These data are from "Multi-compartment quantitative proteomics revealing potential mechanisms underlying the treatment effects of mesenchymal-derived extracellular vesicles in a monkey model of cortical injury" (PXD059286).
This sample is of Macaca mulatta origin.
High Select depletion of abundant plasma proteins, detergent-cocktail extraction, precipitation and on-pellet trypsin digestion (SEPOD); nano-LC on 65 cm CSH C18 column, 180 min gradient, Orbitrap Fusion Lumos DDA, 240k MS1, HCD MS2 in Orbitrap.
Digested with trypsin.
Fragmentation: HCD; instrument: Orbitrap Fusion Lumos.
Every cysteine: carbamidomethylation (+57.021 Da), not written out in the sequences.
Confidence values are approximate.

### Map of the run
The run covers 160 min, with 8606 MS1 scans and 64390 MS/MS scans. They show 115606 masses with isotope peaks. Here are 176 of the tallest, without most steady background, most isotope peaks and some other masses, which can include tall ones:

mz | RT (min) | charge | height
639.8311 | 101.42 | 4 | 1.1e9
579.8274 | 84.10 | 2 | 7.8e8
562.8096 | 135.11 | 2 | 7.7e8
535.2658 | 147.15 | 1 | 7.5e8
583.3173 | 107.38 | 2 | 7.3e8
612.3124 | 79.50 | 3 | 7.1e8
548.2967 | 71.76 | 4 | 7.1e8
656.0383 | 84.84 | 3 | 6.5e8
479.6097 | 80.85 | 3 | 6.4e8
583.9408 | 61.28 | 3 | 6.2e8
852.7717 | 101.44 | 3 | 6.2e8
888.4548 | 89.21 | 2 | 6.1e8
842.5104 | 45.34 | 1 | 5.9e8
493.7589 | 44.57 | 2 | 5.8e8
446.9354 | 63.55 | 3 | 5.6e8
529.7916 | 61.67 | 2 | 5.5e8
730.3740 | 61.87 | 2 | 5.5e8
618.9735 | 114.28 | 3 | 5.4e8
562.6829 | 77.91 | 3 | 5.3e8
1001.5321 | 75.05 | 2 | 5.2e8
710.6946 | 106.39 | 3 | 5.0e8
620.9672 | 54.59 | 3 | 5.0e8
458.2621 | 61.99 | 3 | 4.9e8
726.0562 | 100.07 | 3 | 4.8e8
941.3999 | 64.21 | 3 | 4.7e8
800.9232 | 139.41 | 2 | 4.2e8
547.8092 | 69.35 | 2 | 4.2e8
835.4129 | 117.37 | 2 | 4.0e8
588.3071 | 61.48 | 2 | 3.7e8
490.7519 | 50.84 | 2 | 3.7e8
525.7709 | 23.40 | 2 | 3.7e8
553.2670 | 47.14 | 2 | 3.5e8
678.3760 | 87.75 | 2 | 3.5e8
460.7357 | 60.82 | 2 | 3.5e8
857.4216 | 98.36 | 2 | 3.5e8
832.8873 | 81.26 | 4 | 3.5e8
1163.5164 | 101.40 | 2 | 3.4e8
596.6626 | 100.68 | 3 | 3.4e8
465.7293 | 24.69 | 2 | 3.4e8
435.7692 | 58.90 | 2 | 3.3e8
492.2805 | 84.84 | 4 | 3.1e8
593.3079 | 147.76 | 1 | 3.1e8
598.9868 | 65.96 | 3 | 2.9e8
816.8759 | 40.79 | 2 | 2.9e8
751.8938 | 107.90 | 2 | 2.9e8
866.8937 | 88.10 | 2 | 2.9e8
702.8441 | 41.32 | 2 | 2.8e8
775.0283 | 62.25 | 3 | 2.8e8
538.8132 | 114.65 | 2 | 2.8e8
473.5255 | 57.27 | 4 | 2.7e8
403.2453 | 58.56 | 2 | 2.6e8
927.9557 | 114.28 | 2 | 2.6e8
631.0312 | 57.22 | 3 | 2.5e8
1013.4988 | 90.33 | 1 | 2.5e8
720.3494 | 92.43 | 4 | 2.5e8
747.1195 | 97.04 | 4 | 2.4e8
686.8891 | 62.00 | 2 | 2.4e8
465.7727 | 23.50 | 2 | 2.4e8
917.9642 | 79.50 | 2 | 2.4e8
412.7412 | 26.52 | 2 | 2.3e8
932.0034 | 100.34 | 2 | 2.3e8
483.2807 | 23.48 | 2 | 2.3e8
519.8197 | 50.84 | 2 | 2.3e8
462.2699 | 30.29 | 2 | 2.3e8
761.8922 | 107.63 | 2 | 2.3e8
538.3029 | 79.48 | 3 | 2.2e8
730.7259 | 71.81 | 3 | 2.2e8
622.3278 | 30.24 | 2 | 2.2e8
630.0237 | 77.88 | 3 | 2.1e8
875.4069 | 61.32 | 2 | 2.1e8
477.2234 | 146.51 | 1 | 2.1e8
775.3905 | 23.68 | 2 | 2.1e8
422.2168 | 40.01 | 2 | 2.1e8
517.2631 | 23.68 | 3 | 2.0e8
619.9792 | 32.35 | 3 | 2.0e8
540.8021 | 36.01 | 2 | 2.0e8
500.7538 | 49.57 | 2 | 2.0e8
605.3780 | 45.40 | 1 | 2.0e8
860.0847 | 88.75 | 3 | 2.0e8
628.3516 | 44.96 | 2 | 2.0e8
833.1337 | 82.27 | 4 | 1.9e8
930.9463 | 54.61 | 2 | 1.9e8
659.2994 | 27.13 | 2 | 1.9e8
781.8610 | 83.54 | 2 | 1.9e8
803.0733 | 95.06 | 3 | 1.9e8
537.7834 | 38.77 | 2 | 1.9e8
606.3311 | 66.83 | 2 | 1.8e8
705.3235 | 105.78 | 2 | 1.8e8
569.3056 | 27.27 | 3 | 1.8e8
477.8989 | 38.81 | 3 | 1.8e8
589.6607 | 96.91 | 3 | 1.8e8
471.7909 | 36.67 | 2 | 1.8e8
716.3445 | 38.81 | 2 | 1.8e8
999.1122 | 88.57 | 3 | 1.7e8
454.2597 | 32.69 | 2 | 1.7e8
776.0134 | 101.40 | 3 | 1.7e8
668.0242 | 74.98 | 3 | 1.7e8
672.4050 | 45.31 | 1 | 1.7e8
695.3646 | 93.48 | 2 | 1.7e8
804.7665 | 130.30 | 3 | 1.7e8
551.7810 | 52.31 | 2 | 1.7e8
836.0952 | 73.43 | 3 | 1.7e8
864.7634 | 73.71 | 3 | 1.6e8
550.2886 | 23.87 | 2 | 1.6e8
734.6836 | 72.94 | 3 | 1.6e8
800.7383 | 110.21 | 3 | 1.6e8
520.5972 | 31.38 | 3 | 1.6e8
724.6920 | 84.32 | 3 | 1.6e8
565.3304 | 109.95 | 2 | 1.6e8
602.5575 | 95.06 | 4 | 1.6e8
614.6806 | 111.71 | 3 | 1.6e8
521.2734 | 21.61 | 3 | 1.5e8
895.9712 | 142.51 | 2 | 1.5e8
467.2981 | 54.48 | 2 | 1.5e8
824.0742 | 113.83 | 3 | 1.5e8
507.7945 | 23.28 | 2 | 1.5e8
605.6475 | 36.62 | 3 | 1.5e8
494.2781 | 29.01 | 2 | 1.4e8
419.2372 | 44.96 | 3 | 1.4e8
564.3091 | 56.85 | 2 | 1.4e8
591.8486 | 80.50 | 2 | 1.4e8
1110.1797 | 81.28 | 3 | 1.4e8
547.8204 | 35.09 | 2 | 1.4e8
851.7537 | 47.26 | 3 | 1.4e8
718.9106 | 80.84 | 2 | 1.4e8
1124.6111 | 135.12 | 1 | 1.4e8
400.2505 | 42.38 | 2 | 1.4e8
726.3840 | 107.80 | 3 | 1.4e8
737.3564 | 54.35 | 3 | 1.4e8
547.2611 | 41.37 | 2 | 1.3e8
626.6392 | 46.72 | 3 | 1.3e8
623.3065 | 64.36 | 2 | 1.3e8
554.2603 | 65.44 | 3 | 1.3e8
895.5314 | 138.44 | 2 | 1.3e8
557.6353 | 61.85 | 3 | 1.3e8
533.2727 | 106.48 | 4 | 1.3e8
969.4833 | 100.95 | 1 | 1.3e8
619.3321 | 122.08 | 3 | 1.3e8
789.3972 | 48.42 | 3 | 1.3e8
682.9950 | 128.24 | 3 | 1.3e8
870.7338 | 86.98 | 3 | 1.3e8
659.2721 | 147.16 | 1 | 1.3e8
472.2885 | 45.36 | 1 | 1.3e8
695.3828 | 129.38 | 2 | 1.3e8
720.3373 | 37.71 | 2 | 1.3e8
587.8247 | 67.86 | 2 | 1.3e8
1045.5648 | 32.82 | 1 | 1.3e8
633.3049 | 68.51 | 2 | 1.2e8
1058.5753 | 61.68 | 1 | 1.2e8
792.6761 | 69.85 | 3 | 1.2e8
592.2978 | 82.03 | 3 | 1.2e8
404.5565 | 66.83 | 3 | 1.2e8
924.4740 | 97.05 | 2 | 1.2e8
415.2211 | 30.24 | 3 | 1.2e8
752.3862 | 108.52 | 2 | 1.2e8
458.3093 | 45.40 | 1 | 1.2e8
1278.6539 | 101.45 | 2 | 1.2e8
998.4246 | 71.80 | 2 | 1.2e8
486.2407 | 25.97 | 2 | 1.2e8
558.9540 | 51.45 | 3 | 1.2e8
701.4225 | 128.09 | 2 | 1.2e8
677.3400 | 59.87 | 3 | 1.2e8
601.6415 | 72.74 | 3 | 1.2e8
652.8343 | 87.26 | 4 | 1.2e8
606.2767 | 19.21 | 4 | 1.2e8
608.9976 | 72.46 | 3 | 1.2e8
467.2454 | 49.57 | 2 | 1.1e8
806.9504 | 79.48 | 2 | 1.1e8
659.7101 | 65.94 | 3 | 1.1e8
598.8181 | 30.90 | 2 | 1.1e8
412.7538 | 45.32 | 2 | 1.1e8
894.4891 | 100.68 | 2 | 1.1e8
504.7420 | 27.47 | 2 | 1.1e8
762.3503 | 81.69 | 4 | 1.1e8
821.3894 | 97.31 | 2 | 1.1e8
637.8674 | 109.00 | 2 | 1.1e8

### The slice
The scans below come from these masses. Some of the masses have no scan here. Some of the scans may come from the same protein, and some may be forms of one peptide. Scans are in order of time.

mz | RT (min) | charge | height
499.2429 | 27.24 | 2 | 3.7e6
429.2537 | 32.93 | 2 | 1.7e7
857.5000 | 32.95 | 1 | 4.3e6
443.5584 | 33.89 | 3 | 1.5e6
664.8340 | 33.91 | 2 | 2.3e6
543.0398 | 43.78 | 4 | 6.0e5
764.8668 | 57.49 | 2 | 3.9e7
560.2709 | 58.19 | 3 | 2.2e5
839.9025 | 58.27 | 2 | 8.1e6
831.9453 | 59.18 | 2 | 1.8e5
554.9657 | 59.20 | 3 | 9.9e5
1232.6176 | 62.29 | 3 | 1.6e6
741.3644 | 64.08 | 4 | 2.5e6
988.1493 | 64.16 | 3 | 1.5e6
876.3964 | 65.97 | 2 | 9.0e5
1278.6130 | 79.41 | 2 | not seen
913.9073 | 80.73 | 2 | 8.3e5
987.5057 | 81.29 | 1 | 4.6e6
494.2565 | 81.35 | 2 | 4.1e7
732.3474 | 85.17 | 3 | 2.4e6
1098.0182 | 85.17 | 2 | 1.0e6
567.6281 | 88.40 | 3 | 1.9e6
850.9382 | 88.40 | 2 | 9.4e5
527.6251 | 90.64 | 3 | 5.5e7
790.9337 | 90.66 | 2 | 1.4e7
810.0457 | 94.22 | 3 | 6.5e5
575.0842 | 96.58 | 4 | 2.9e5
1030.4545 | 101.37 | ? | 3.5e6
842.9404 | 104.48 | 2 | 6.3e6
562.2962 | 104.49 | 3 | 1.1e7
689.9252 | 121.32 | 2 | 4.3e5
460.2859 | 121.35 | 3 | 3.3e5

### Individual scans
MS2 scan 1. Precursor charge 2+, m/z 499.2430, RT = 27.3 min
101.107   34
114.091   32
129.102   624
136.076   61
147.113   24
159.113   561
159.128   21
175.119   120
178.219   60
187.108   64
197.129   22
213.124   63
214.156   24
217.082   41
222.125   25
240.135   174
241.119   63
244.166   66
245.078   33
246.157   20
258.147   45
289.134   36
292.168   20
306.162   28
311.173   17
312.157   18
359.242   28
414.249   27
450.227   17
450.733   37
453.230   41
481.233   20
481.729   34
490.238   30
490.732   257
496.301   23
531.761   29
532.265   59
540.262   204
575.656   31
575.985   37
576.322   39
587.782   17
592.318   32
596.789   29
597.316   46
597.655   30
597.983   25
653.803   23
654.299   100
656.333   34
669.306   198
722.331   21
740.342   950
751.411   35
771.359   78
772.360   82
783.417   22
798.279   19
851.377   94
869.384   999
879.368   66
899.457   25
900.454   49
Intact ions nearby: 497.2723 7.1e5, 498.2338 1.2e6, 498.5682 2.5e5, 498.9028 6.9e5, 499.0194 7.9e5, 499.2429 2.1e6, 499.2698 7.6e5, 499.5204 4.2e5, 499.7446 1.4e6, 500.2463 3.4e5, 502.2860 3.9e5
Peptide candidates:
#1 KEAESFMR [99%]
Protein: Mannan-binding lectin serine protease 2 (MASP2, F6SW75)
Peak labels:
869.384	y7
740.342	y6
490.732	precursor-NH3 2+
540.262	y4
669.306	y5
240.135	b2-H2O
175.119	y1
851.377	y7-H2O
241.119	b2-NH3
258.147	b2
453.230	y3
217.082	internal ES
289.134	y2-NH3
101.107	a1
490.238	precursor-H2O 2+
306.162	y2
722.331	y6-H2O
312.157	b3-NH3
311.173	b3-H2O
Likely also present: SVDEYKDCHLAR/3 at m/z 498.23, with b2 187.108, y2 246.157, y3 359.242, y4 496.301, y5 656.333, y6 771.359, y7 899.457

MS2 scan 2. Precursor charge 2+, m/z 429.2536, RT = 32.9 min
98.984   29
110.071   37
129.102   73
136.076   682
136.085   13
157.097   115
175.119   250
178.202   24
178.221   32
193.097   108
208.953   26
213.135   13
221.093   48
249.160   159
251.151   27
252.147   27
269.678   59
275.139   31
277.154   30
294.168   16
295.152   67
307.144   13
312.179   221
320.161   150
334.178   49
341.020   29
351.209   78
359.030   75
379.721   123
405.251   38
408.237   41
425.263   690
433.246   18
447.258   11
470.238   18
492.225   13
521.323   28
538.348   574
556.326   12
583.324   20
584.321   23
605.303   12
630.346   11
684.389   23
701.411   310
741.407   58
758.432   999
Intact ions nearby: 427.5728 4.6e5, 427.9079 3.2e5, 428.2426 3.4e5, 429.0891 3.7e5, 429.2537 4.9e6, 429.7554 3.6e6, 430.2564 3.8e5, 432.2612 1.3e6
Peptide candidates:
#1 VGYILHR [99%]
Protein: Mannan-binding lectin serine protease 2 (MASP2, F6SW75)
Peak labels:
758.432	y6
425.263	y3
136.076	immonium Y
538.348	y4
701.411	y5
175.119	y1
312.179	y2
249.160	internal YI-CO
320.161	b3
379.721	y6 2+
157.097	b2
193.097	internal GY-CO
351.209	y5 2+
129.102	a2
295.152	y2-NH3
269.678	y4 2+
741.407	y6-NH3
334.178	internal GYI
221.093	internal GY
408.237	y3-NH3
405.251	a4
110.071	immonium H
277.154	internal YI
521.323	y4-NH3
251.151	internal LH
684.389	y5-NH3
433.246	b4
294.168	y2-H2O
447.258	internal GYIL

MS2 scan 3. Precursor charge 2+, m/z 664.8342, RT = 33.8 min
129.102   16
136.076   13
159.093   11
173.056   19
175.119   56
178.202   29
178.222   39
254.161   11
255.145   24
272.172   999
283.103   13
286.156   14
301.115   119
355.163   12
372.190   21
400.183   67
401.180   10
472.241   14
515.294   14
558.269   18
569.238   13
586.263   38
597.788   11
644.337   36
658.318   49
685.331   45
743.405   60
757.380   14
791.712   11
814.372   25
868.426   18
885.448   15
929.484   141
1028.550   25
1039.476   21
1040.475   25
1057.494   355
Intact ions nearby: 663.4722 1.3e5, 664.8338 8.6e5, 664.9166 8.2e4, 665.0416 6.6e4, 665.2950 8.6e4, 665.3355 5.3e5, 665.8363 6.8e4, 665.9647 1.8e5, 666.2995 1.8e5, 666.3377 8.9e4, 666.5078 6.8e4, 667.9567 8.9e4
Peptide candidates:
#1 GDQVWVEKDPR [99%]
Protein: Complement C1q subcomponent subunit A (ADIC, A0A3B0INW9)
Peak labels:
272.172	y2
1057.494	b9
929.484	y7
301.115	b3
400.183	b4
743.405	y6
175.119	y1
685.331	b6
586.263	b5
644.337	y5
1040.475	b9-NH3
814.372	b7
1028.550	y8
255.145	y2-NH3
372.190	a4
1039.476	b9-H2O
173.056	b2
558.269	a5
515.294	y4
286.156	internal VW
472.241	internal VEKD
283.103	b3-H2O
569.238	b5-NH3
254.161	y2-H2O
159.093	immonium W

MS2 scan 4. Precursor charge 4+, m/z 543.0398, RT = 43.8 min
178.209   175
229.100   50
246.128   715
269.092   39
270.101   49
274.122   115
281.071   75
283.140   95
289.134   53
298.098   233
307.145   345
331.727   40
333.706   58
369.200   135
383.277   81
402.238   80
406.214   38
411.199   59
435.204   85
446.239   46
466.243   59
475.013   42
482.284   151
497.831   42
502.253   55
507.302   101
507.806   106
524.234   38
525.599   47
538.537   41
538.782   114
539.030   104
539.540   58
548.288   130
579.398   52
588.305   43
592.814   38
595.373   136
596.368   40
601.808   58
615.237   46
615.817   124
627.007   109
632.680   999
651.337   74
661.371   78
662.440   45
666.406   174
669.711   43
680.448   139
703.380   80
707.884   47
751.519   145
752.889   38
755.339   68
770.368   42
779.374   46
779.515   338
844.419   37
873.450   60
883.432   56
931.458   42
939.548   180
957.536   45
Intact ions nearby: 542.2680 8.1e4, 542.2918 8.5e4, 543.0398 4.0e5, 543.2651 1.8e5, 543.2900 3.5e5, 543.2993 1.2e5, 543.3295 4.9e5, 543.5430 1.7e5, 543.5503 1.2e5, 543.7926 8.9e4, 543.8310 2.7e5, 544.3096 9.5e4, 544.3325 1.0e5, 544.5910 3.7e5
Peptide candidates:
#1 CLPRQDEEKPLHALLHGR [99%]
Protein: Insulin-like growth factor-binding protein 5 (IGFBP5, F6YKJ0)
Peak labels:
632.680	y16 3+
246.128	a2
666.406	y6
482.284	y4
595.373	y5
369.200	y3
548.288	y14 3+
274.122	b2
538.782	precursor-NH3 4+
507.806	y9 2+ isotope
539.030	precursor-NH3 4+ isotope
507.302	y9 2+
402.238	y7 2+
333.706	y6 2+
525.599	b13 3+
779.374	b13-NH3 2+
770.368	b6
538.537	precursor-H2O 4+
844.419	b14 2+
Likely also present: RILPVTVCK/2 at m/z 543.33, with y2 307.145, b3 383.277, y3 406.214, b5 579.398, b6 680.448, y6 703.380, b7 779.515, b8 939.548

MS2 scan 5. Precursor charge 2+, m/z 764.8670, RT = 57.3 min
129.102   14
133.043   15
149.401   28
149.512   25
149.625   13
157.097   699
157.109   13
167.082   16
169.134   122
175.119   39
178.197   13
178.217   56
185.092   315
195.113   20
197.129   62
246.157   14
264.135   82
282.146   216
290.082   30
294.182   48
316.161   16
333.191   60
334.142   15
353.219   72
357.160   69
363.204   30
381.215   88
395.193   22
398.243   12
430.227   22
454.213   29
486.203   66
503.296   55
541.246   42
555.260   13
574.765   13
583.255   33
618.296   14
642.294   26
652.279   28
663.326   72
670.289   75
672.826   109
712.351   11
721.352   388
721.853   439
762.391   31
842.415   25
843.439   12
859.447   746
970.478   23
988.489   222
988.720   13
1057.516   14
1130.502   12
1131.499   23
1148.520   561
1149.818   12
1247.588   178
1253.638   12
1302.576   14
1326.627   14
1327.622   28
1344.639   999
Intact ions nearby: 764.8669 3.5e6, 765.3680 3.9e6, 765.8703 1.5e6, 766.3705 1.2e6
Peptide candidates:
#1 SPPVCEPVCGLSAR [99%]
Protein: Mannan-binding lectin serine protease 2 (MASP2, F6SW75)
Peak labels:
1344.639	y12
859.447	y8
157.097	a2
1148.520	y10
721.853	y13 2+ isotope
721.352	y13 2+
185.092	b2
988.489	y9
282.146	b3
1247.588	y11
169.134	internal PV-CO
672.826	y12 2+
381.215	b4
264.135	b3-H2O
670.289	b6
353.219	a4
663.326	y6
357.160	internal PVC
486.203	internal PVCE
197.129	internal PV
333.191	y3
503.296	y5
294.182	internal PPV
541.246	b5
175.119	y1
583.255	internal PPVCE
762.391	y7
363.204	b4-H2O
290.082	internal CE
454.213	internal PPVC
652.279	b6-H2O
1327.622	y12-NH3
642.294	a6
842.415	y8-NH3
1131.499	y10-NH3
970.478	y9-H2O
430.227	y8 2+
195.113	internal PP
316.161	y3-NH3
167.082	b2-H2O
133.043	immonium C(cam)
1326.627	y12-H2O
246.157	y2
157.109	y1-H2O
574.765	y10 2+
1130.502	y10-H2O
712.351	y13-H2O 2+

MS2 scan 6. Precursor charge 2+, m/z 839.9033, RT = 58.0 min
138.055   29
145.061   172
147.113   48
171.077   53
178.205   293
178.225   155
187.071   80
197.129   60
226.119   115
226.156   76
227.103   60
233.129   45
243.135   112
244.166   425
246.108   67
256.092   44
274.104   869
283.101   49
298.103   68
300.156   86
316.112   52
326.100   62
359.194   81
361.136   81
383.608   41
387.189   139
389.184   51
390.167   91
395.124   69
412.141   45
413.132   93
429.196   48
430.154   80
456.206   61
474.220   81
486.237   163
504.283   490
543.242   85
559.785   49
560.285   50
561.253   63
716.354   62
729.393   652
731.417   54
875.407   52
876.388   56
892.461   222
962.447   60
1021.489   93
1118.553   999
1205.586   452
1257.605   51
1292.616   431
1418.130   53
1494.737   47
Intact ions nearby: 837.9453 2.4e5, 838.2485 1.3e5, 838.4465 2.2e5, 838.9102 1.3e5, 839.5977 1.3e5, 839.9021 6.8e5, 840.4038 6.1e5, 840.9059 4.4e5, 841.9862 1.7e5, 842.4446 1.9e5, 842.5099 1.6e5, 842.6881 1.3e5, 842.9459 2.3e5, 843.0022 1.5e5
Peptide candidates:
#1 SGELSSPEYPQPYPK [99%]
Protein: Mannan-binding lectin serine protease 2 (MASP2, F6SW75)
Peak labels:
1118.553	y9
274.104	b3
729.393	y6
504.283	y4
1205.586	y10
1292.616	y11
244.166	y2
892.461	y7
145.061	b2
486.237	internal YPQP
387.189	b4
226.119	internal PQ
243.135	internal EL
390.167	internal PEY
300.156	internal GEL
543.242	b6-H2O
474.220	b5
359.194	a4
187.071	internal GE
226.156	y2-H2O
246.108	a3
561.253	b6
456.206	b5-H2O
227.103	internal PE
389.184	internal YPQ
560.285	y9 2+ isotope
559.785	y9 2+
147.113	y1
256.092	b3-H2O

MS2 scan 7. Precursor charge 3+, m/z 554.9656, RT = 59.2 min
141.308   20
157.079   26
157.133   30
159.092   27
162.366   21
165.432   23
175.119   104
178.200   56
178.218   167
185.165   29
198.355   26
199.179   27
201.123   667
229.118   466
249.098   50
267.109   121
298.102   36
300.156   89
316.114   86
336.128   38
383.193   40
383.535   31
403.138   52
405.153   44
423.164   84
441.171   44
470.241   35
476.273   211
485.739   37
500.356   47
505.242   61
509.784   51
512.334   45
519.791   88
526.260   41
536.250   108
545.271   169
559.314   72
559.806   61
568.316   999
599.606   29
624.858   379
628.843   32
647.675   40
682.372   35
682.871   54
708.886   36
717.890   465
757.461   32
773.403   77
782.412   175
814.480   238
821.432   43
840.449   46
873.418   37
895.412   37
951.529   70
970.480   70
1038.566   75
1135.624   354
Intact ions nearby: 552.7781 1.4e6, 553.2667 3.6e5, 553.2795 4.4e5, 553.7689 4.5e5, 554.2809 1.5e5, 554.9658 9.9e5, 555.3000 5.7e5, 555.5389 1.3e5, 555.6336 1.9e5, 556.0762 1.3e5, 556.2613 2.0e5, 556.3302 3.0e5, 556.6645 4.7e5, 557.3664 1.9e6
Peptide candidates:
#1 VEADIPSHGQEVLIR [99%]
Protein: Myoglobin (MB, F7ARV1)
Peak labels:
568.316	y10 2+
201.123	a2
229.118	b2
717.890	y13 2+
624.858	y11 2+
1135.624	y10
814.480	y7
476.273	y8 2+
782.412	y14 2+
175.119	y1
300.156	b3
519.791	y9 2+
316.114	internal EAD
773.403	y14-H2O 2+
1038.566	y9
559.314	y10-H2O 2+
559.806	y10-NH3 2+
682.871	y12 2+ isotope
500.356	y4
298.102	internal EAD-H2O
708.886	y13-H2O 2+
682.372	y12 2+
757.461	y6

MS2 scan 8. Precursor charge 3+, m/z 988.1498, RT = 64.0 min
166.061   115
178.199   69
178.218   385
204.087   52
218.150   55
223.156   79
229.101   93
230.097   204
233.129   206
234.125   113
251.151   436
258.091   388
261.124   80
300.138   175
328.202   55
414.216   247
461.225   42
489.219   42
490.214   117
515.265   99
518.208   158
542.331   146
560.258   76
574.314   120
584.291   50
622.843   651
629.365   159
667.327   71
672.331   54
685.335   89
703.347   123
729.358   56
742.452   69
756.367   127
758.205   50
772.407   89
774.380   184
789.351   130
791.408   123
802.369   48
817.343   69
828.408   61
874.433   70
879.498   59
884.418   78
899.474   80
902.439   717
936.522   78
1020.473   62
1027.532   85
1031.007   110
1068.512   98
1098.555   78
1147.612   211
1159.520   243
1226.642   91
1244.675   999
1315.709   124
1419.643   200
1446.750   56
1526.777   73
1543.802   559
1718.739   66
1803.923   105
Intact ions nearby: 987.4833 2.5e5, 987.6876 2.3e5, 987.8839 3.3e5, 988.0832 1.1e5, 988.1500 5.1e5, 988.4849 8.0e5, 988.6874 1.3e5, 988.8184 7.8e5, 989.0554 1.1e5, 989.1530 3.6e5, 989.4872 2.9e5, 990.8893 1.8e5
Peptide candidates:
#1 IHYTSTAQPCPYPMAPPNGHLSPVQAK [99%]
Protein: Mannan-binding lectin serine protease 2 (MASP2, F6SW75)
Peak labels:
1244.675	y12
902.439	b8
622.843	y12 2+
1543.802	y15
251.151	b2
258.091	internal PC
414.216	b3
1159.520	b10
1147.612	y11
233.129	internal PY-CO
230.097	internal PC-CO
1419.643	b12
774.380	b7
300.138	internal PMA
629.365	y6
518.208	internal PCPY
542.331	y5
756.367	b7-H2O
1315.709	y13
703.347	b6
574.314	y11 2+
1031.007	y19 2+
1803.923	y17
515.265	b4
229.101	internal PM
1226.642	y12-H2O
685.335	b6-H2O
772.407	y15 2+
261.124	internal PY
223.156	a2
936.522	y9
884.418	b8-H2O
560.258	internal PYPMA
1526.777	y15-NH3
742.452	y7
1718.739	b15
879.498	y8
1446.750	y14
218.150	y2
584.291	b5-H2O
489.219	internal PYPM

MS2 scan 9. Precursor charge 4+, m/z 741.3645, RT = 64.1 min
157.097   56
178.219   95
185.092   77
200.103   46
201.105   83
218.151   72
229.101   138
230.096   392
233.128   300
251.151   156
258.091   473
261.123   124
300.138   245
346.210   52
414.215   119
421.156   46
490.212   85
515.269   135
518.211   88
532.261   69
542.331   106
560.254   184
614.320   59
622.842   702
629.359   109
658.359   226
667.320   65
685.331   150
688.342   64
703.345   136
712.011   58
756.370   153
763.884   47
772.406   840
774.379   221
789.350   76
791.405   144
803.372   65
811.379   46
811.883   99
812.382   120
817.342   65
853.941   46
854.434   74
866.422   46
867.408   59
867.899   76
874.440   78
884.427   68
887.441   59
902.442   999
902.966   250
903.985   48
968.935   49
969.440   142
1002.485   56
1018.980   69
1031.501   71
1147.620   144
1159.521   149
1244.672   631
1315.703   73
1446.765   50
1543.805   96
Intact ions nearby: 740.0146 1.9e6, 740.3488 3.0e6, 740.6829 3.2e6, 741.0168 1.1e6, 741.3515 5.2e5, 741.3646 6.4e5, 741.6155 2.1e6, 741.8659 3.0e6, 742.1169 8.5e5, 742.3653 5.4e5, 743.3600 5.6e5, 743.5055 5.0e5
Same neutral mass as scan 8, at another charge and at about the same time. Shared peaks include that scan's y6, y11, y12, y12 2+, y13, y14, y15 and y15 2+.
Peptide candidates:
#1 IHYTSTAQPCPYPMAPPNGHLSPVQAK [99%]
Protein: Mannan-binding lectin serine protease 2 (MASP2, F6SW75)
Peak labels:
902.442	b8
772.406	y15 2+
622.842	y12 2+
1244.672	y12
258.091	internal PC
230.096	internal PC-CO
233.128	internal PY-CO
300.138	internal PMA
658.359	y13 2+
774.379	b7
560.254	internal PYPMA
251.151	b2
756.370	b7-H2O
685.331	b6-H2O
1159.521	b10
1147.620	y11
229.101	internal PM
703.345	b6
515.269	b4
261.123	internal PY
414.215	b3
629.359	y6
542.331	y5
1543.805	y15
518.211	internal PCPY
201.105	internal PM-CO
874.440	a8
185.092	internal SP
1315.703	y13
218.151	y2
884.427	b8-H2O
614.320	y12-NH3 2+
157.097	internal SP-CO
346.210	y3
1446.765	y14
763.884	y15-NH3 2+
853.941	y16 2+
421.156	internal CPY
200.103	internal AQ

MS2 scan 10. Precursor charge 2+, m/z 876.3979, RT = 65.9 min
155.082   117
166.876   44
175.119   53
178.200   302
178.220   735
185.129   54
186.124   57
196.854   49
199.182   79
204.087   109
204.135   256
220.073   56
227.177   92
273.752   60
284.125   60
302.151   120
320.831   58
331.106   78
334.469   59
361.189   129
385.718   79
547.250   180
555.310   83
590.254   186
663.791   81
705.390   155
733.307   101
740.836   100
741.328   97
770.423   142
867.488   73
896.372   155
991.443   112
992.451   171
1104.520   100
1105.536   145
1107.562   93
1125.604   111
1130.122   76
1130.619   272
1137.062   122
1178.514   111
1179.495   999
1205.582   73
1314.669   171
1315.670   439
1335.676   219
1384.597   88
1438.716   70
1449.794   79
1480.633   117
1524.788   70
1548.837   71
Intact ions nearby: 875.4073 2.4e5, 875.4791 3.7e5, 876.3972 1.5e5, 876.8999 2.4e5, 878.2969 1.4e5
Peptide candidates:
#1 LASPGFPGEYAN[Deamidated]DQER [98%]
Protein: Mannan-binding lectin serine protease 2 (MASP2, F6SW75)
Peak labels:
1179.495	y10
590.254	y10 2+
547.250	y4
896.372	y7
302.151	internal PGF
1480.633	y13
733.307	y6
663.791	y11 2+
284.125	internal PGE
185.129	b2
175.119	y1

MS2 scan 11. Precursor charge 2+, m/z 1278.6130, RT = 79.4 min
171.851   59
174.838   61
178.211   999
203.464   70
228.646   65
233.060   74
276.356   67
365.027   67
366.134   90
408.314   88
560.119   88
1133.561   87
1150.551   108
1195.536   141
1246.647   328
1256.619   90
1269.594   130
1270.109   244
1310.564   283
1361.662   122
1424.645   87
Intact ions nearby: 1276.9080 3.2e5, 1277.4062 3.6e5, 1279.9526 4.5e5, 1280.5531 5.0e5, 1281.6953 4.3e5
Peptide candidates:
#1 KEAESFMRTDDIGTASGWGLTQR [60%]
#2 other [40%]
Protein: Mannan-binding lectin serine protease 2 (MASP2, F6SW75), if the peptide is right
Peak labels:
1246.647	y12
1310.564	b11
1270.109	precursor-NH3 2+
1195.536	b10
1269.594	precursor-H2O 2+
1361.662	y13
1133.561	y11

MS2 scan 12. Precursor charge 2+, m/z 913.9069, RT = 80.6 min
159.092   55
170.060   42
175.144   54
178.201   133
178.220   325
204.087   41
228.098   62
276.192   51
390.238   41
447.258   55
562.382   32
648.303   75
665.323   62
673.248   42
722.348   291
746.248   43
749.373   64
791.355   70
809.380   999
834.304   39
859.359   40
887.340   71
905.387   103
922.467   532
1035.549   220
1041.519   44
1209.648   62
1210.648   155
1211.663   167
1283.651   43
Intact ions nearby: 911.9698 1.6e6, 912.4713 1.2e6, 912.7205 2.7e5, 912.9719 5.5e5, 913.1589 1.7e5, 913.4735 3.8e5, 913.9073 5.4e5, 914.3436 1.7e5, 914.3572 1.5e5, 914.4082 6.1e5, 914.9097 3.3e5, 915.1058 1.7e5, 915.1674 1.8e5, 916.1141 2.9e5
Peptide candidates: unassigned

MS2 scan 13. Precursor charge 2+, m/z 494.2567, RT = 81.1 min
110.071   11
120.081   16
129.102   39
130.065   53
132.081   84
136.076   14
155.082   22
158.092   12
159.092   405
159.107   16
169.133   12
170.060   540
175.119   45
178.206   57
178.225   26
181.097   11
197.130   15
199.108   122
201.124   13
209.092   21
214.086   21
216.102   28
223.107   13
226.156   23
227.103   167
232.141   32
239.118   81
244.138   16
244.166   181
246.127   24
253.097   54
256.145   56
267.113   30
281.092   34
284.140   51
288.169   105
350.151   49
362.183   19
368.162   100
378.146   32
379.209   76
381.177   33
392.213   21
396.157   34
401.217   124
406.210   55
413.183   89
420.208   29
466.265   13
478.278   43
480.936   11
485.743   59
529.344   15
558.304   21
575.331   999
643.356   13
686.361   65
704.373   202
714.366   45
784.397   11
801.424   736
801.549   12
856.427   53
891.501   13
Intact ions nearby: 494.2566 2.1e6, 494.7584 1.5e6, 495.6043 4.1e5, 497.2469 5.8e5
Peptide candidates:
#1 WPEPVFGR [99%]
Protein: Mannan-binding lectin serine protease 2 (MASP2, F6SW75)
Peak labels:
575.331	y5
801.424	y7
159.092	immonium W
704.373	y6
227.103	internal PE
401.217	y7 2+
199.108	internal PE-CO
288.169	y5 2+
413.183	b3
379.209	y3
686.361	y6-H2O
485.743	precursor-NH3 2+
256.145	a2
284.140	b2
175.119	y1
478.278	y4
232.141	y2
392.213	y7-H2O 2+
558.304	y5-NH3
209.092	internal PE-H2O
362.183	y3-NH3
120.081	immonium F
197.130	internal PV
158.092	y1-NH3
169.133	internal PV-CO
784.397	y7-NH3

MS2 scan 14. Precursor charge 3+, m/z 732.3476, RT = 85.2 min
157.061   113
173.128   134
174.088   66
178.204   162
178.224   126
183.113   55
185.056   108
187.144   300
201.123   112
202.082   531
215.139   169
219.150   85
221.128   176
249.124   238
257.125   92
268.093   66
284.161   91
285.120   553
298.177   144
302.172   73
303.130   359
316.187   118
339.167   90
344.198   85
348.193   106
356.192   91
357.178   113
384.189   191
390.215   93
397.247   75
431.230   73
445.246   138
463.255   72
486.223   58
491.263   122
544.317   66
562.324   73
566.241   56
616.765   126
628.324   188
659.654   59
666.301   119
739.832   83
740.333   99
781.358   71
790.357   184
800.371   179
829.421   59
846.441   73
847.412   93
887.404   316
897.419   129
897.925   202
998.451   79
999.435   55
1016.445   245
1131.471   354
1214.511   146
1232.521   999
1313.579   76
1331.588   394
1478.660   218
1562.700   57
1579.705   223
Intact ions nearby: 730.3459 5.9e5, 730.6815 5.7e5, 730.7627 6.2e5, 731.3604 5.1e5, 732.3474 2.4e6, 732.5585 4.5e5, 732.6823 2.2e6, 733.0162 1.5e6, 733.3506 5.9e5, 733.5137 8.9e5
Peptide candidates:
#1 SNTVTITFVTDESGDHTGWK [99%]
Protein: Mannan-binding lectin serine protease 2 (MASP2, F6SW75)
Peak labels:
1232.521	y11
285.120	b3-H2O
202.082	b2
1331.588	y12
303.130	b3
1131.471	y10
887.404	y8
187.144	internal TI-CO
1016.445	y9
249.124	internal TF
1579.705	y14
1478.660	y13
897.925	y16 2+ isotope
384.189	b4-H2O
628.324	y5
790.357	y14 2+
800.371	y7
221.128	internal TF-CO
215.139	internal TI
1214.511	y11-H2O
298.177	internal TIT-H2O
173.128	internal TV-CO
897.419	y16 2+
616.765	y11 2+
491.263	y4
666.301	y12 2+
316.187	internal TIT
201.123	internal TV
185.056	b2-NH3
348.193	internal TFV
740.333	y13 2+ isotope
390.215	y3
284.161	internal TVT-H2O
739.832	y13 2+
1313.579	y12-H2O
846.441	b8-H2O
302.172	internal TVT
463.255	internal TITF
781.358	y14-H2O 2+
174.088	a2
486.223	b5-NH3
566.241	y10 2+
183.113	internal TV-H2O

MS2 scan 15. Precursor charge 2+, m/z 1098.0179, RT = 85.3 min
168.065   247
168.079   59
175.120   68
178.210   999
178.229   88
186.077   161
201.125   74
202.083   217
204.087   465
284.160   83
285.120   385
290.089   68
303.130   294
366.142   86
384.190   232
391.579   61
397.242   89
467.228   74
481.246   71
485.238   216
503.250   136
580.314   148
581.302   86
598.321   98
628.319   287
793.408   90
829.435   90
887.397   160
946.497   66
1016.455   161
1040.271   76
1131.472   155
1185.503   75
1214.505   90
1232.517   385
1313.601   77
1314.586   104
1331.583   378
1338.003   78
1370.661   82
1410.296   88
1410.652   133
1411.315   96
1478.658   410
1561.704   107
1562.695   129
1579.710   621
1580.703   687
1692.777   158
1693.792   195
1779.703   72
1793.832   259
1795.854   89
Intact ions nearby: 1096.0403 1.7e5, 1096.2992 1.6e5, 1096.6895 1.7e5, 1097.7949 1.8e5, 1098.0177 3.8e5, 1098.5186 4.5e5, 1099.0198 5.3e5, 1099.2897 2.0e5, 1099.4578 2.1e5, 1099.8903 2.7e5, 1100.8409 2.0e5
The same neutral mass as scan 14, at another charge and at about the same time. Recurring here: that scan's y5, y8, y9, y10, y11, y12, y13 and y14.
Peptide candidates:
#1 SNTVTITFVTDESGDHTGWK [99%]
Protein: Mannan-binding lectin serine protease 2 (MASP2, F6SW75)
Peak labels:
1580.703	y14 isotope
1579.710	y14
1478.658	y13
1232.517	y11
285.120	b3-H2O
1331.583	y12
303.130	b3
628.319	y5
1793.832	y16
384.190	b4-H2O
202.083	b2
485.238	b5-H2O
1693.792	y15 isotope
1016.455	y9
887.397	y8
1692.777	y15
1131.472	y10
503.250	b5
1562.695	y14-NH3
1561.704	y14-H2O
1314.586	y12-NH3
598.321	b6-H2O
1214.505	y11-H2O
1313.601	y12-H2O
201.125	internal TV
946.497	b9-NH3

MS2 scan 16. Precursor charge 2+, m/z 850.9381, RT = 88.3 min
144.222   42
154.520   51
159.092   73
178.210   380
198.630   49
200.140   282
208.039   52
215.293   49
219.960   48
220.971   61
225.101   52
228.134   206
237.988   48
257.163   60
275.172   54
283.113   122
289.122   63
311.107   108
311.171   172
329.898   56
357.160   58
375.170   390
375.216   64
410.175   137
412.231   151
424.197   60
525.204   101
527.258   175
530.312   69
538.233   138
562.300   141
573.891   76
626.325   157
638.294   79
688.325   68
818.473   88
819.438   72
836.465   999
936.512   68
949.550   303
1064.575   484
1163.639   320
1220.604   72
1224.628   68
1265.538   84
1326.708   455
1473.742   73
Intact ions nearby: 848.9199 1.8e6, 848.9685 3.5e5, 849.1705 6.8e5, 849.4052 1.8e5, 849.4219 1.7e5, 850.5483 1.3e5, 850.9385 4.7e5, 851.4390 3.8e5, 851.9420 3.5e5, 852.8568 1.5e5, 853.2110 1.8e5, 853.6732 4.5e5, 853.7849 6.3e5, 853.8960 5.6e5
Peptide candidates:
#1 NLM[Oxidation]YVDIPIVDHQK [99%]
Protein: Mannan-binding lectin serine protease 2 (MASP2, F6SW75)
Peak labels:
836.465	y7
1064.575	y9
1326.708	y11
375.170	b3
1163.639	y10
949.550	y8
200.140	a2
228.134	b2
527.258	y4
311.171	b3-CH4SO
626.325	y5
412.231	y3
562.300	internal PIVDH
538.233	b4
410.175	internal M[Oxidation]YV
283.113	internal M[Oxidation]Y-CO
311.107	internal M[Oxidation]Y
525.204	internal M[Oxidation]YVD
1473.742	y12
819.438	y7-NH3
257.163	y2-H2O
357.160	b3-H2O
275.172	y2

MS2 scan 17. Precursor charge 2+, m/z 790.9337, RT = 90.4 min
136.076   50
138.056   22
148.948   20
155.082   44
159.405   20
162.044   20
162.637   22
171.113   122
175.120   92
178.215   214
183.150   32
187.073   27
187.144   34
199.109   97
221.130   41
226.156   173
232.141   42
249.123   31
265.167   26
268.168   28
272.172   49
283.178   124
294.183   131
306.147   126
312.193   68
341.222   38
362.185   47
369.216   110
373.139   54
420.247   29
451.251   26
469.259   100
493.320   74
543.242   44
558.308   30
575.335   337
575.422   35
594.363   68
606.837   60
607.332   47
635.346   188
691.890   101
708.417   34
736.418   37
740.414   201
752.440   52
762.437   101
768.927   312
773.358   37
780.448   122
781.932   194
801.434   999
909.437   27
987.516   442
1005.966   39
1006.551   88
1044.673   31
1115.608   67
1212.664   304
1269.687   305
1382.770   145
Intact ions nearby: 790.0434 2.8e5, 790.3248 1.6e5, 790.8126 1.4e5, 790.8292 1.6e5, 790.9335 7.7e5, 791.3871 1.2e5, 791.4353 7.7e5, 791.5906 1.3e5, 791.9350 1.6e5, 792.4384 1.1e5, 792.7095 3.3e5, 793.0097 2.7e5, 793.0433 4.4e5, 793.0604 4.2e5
Against scan 13, the neutral mass is about 593.35 Da heavier. The peaks in common include that scan's y1, y2, y5 and y7. Shifted by that mass: scan 13's b3 to 1006.551 (b9 here).
Peptide candidates:
#1 TPLGPKWPEPVFGR [99%]
Protein: Mannan-binding lectin serine protease 2 (MASP2, F6SW75)
Peak labels:
801.434	y7
987.516	y8
575.335	y5
1269.687	y11
1212.664	y10
740.414	y13 2+
781.932	precursor-H2O 2+
635.346	y11 2+
226.156	internal PK
1382.770	y12
294.183	b3-H2O
283.178	internal GPK
171.113	a2
780.448	b7
369.216	b4
691.890	y12 2+
762.437	b7-H2O
469.259	internal GPKW
199.109	b2
175.120	y1
1006.551	b9
493.320	internal PLGPK
594.363	b6
312.193	b3
1115.608	y9
606.837	y10 2+
362.185	y3-NH3
155.082	internal GP
232.141	y2
341.222	a4
558.308	y9 2+
268.168	internal PLG

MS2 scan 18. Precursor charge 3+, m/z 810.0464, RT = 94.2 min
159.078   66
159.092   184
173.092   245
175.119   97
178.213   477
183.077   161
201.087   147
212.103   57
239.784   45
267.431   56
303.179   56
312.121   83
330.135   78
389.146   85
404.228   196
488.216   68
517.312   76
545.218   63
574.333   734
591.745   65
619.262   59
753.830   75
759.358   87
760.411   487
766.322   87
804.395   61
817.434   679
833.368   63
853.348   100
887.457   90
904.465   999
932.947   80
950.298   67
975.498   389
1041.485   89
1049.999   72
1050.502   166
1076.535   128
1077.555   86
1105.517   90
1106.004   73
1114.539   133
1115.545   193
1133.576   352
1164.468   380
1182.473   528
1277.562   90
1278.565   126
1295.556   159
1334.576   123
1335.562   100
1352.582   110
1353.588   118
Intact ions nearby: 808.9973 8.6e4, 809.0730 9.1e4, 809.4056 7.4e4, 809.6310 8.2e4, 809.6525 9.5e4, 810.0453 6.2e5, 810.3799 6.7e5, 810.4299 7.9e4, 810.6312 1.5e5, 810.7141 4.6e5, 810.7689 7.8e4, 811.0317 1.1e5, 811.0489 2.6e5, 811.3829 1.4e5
Peptide candidates:
#1 EAESFMRTDDIGTASGWGLTQR [99%]
Protein: Mannan-binding lectin serine protease 2 (MASP2, F6SW75)
Peak labels:
904.465	y8
574.333	y5
817.434	y7
1182.473	b10
760.411	y6
975.498	y9
1164.468	b10-H2O
1133.576	y11
173.092	a2
404.228	y3
1115.545	y11-H2O
159.092	immonium W
1050.502	y19 2+ isotope
183.077	b2-H2O
1295.556	b11
201.087	b2
1114.539	y20 2+
1076.535	y10
1278.565	b11-H2O isotope
1334.576	b12-H2O
1353.588	b12 isotope
1352.582	b12
1335.562	b12-NH3
175.119	y1
1277.562	b11-H2O
1105.517	y20-H2O 2+
1041.485	y19-NH3 2+
312.121	b3-H2O
932.947	y17 2+
330.135	b3
517.312	y4
753.830	b14-H2O 2+
1106.004	y20-NH3 2+
1049.999	y19 2+
159.078	internal GT
591.745	b10 2+
833.368	b7-H2O
303.179	y2

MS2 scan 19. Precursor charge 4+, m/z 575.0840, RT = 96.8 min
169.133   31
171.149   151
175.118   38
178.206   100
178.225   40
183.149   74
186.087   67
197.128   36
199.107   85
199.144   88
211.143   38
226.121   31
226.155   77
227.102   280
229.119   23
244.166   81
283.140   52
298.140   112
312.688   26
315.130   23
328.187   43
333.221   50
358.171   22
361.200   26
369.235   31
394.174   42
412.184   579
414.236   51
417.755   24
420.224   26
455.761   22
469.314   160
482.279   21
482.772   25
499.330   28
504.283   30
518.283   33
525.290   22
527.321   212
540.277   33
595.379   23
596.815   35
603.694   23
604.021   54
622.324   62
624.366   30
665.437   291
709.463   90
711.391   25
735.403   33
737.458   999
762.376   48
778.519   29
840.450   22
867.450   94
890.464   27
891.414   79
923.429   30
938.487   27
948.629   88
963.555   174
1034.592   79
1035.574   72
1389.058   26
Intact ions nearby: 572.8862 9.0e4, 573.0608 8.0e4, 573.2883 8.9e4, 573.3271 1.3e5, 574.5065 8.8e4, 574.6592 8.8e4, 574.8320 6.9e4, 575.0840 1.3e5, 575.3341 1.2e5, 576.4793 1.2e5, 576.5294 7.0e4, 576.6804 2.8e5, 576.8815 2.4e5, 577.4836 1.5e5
Peptide candidates:
#1 VVEPPEKDDQLVGLLPVPKPK [90%]
Protein: Proline-rich acidic protein 1 (EGK_20208, G7N1G3)
Peak labels:
665.437	y6
469.314	y4
171.149	a2
948.629	y9
199.144	b2
244.166	y2
226.155	y2-H2O
333.221	y6 2+
328.187	b3
504.283	b5-H2O
778.519	y7

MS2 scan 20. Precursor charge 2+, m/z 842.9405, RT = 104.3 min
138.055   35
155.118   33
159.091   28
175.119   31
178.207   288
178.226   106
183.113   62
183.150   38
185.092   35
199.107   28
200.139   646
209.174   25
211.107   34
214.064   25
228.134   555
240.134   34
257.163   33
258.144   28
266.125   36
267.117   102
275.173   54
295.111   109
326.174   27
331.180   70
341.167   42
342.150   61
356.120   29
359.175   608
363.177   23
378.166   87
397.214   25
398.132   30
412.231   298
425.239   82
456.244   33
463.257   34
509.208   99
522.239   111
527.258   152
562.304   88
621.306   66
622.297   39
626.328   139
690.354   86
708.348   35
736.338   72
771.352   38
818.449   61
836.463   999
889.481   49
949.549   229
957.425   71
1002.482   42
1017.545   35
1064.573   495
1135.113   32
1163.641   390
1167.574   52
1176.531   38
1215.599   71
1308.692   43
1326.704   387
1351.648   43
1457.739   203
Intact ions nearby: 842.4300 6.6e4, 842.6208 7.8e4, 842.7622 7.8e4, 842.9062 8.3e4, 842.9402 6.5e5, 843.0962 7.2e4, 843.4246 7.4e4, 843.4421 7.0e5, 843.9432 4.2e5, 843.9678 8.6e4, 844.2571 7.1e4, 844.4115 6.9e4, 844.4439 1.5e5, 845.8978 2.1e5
Compared with scan 16, this peptide measures about 16.00 Da lighter. The peaks in common include that scan's y3, y4, y5, y7, y8, y9, y10 and y11. Moved by the same mass: scan 16's b3 to 359.175, b4 to 522.239, y12 to 1457.739.
Peptide candidates:
#1 NLMYVDIPIVDHQK [99%]
Protein: Mannan-binding lectin serine protease 2 (MASP2, F6SW75)
Peak labels:
836.463	y7
200.139	a2
359.175	b3
228.134	b2
1064.573	y9
1163.641	y10
1326.704	y11
412.231	y3
949.549	y8
1457.739	y12
527.258	y4
626.328	y5
522.239	b4
295.111	internal MY
267.117	internal MY-CO
509.208	internal MYVD
378.166	internal YVD
690.354	internal PIVDHQ
425.239	internal VDIP
736.338	b6
331.180	a3
621.306	b5
818.449	y7-H2O
342.150	b3-NH3
275.173	y2
1308.692	y11-H2O
341.167	b3-H2O
266.125	internal HQ
211.107	b2-NH3
257.163	y2-H2O
258.144	y2-NH3
326.174	internal DIP

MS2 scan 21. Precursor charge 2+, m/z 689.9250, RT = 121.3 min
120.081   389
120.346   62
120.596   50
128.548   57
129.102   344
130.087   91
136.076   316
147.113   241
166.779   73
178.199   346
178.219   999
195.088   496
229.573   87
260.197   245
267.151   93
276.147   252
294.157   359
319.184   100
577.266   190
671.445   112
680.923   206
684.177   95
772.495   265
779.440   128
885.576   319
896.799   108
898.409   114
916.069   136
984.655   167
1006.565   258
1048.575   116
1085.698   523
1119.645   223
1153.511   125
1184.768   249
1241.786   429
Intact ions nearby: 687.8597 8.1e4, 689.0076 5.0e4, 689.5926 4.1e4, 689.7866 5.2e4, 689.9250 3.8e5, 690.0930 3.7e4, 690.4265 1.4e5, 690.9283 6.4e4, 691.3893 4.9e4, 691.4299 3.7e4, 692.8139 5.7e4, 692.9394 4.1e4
Peptide candidates:
#1 HGVTVLTALGGILK [99%]
Protein: Myoglobin (MB, F7ARV1)
Peak labels:
1085.698	y11
195.088	b2
1241.786	y13
294.157	b3
129.102	y1-H2O
885.576	y9
772.495	y8
1006.565	b11
276.147	b3-H2O
1184.768	y12
260.197	y2
147.113	y1
1119.645	b12
680.923	precursor-H2O 2+
984.655	y10
779.440	b8
671.445	y7
130.087	y1-NH3

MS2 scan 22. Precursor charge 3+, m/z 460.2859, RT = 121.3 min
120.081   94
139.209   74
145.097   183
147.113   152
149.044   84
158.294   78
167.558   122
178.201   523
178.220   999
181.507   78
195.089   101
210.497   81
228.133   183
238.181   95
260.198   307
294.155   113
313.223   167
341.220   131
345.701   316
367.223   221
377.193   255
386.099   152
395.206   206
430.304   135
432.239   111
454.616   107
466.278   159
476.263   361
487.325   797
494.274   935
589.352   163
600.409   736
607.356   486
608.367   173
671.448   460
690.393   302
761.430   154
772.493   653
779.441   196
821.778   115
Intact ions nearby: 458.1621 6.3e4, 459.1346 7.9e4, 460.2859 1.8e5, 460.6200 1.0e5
Same neutral mass as scan 21, at another charge and at about the same time. The peaks in common include scan 21's b2, b3, b8, y1, y2, y7 and y8.
Peptide candidates:
#1 HGVTVLTALGGILK [99%]
Protein: Myoglobin (MB, F7ARV1)
Peak labels:
494.274	b5
487.325	y5
600.409	y6
772.493	y8
607.356	b6
671.448	y7
476.263	b5-H2O
345.701	b7-H2O 2+
260.198	y2
690.393	b7-H2O
377.193	b4-H2O
395.206	b4
779.441	b8
228.133	internal LGG
589.352	b6-H2O
466.278	b10-H2O 2+
761.430	b8-H2O
147.113	y1
430.304	y4
341.220	internal LGGI
294.155	b3
454.616	precursor-NH3 3+
195.089	b2

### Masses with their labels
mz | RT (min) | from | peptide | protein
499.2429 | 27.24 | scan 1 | KEAESFMR | MASP2
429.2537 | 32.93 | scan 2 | VGYILHR | MASP2
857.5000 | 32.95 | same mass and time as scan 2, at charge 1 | VGYILHR | MASP2
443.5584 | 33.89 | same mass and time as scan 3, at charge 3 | GDQVWVEKDPR | ADIC
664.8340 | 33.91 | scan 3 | GDQVWVEKDPR | ADIC
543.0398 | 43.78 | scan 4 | CLPRQDEEKPLHALLHGR | IGFBP5
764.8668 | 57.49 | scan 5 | SPPVCEPVCGLSAR | MASP2
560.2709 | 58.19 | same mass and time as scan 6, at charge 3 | SGELSSPEYPQPYPK | MASP2
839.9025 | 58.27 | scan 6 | SGELSSPEYPQPYPK | MASP2
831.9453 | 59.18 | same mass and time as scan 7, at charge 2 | VEADIPSHGQEVLIR | Myoglobin (F7ARV1)
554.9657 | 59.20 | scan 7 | VEADIPSHGQEVLIR | Myoglobin (F7ARV1)
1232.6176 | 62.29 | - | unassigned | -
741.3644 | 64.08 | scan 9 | IHYTSTAQPCPYPMAPPNGHLSPVQAK | MASP2
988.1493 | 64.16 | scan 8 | IHYTSTAQPCPYPMAPPNGHLSPVQAK | MASP2
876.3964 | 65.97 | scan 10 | LASPGFPGEYAN[Deamidated]DQER | MASP2
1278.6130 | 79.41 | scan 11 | KEAESFMRTDDIGTASGWGLTQR (uncertain) | MASP2, if the peptide is right
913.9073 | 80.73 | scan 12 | unassigned | -
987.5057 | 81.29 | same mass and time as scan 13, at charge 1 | WPEPVFGR | MASP2
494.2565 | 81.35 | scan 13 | WPEPVFGR | MASP2
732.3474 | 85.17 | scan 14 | SNTVTITFVTDESGDHTGWK | MASP2
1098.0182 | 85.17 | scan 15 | SNTVTITFVTDESGDHTGWK | MASP2
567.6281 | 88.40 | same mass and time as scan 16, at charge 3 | NLM[Oxidation]YVDIPIVDHQK | MASP2
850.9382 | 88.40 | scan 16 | NLM[Oxidation]YVDIPIVDHQK | MASP2
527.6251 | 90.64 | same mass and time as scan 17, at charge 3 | TPLGPKWPEPVFGR | MASP2
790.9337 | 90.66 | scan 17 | TPLGPKWPEPVFGR | MASP2
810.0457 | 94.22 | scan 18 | EAESFMRTDDIGTASGWGLTQR | MASP2
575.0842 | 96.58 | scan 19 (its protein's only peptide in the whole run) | VVEPPEKDDQLVGLLPVPKPK | Proline-rich acidic protein 1 (G7N1G3) (rests on one peptide)
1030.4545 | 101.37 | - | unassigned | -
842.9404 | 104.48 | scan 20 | NLMYVDIPIVDHQK | MASP2
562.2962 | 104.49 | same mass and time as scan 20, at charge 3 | NLMYVDIPIVDHQK | MASP2
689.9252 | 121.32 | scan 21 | HGVTVLTALGGILK | Myoglobin (F7ARV1)
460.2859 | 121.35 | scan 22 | HGVTVLTALGGILK | Myoglobin (F7ARV1)

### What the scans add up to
- Scans 1, 2, 5, 6, 8, 9, 10, 13, 14, 15, 16, 17, 18 and 20: 11 peptides of Mannan-binding lectin serine protease 2 (MASP2, F6SW75). These scans cover residues 16-45, 169-175, 193-207, 271-317, 426-439, 556-578 and 584-597 of its 686 residues. Scan 11 may belong here too.
- Scans 7, 21 and 22: 2 peptides of Myoglobin (MB, F7ARV1). These scans cover residues 18-32 and 65-78 of its 159 residues.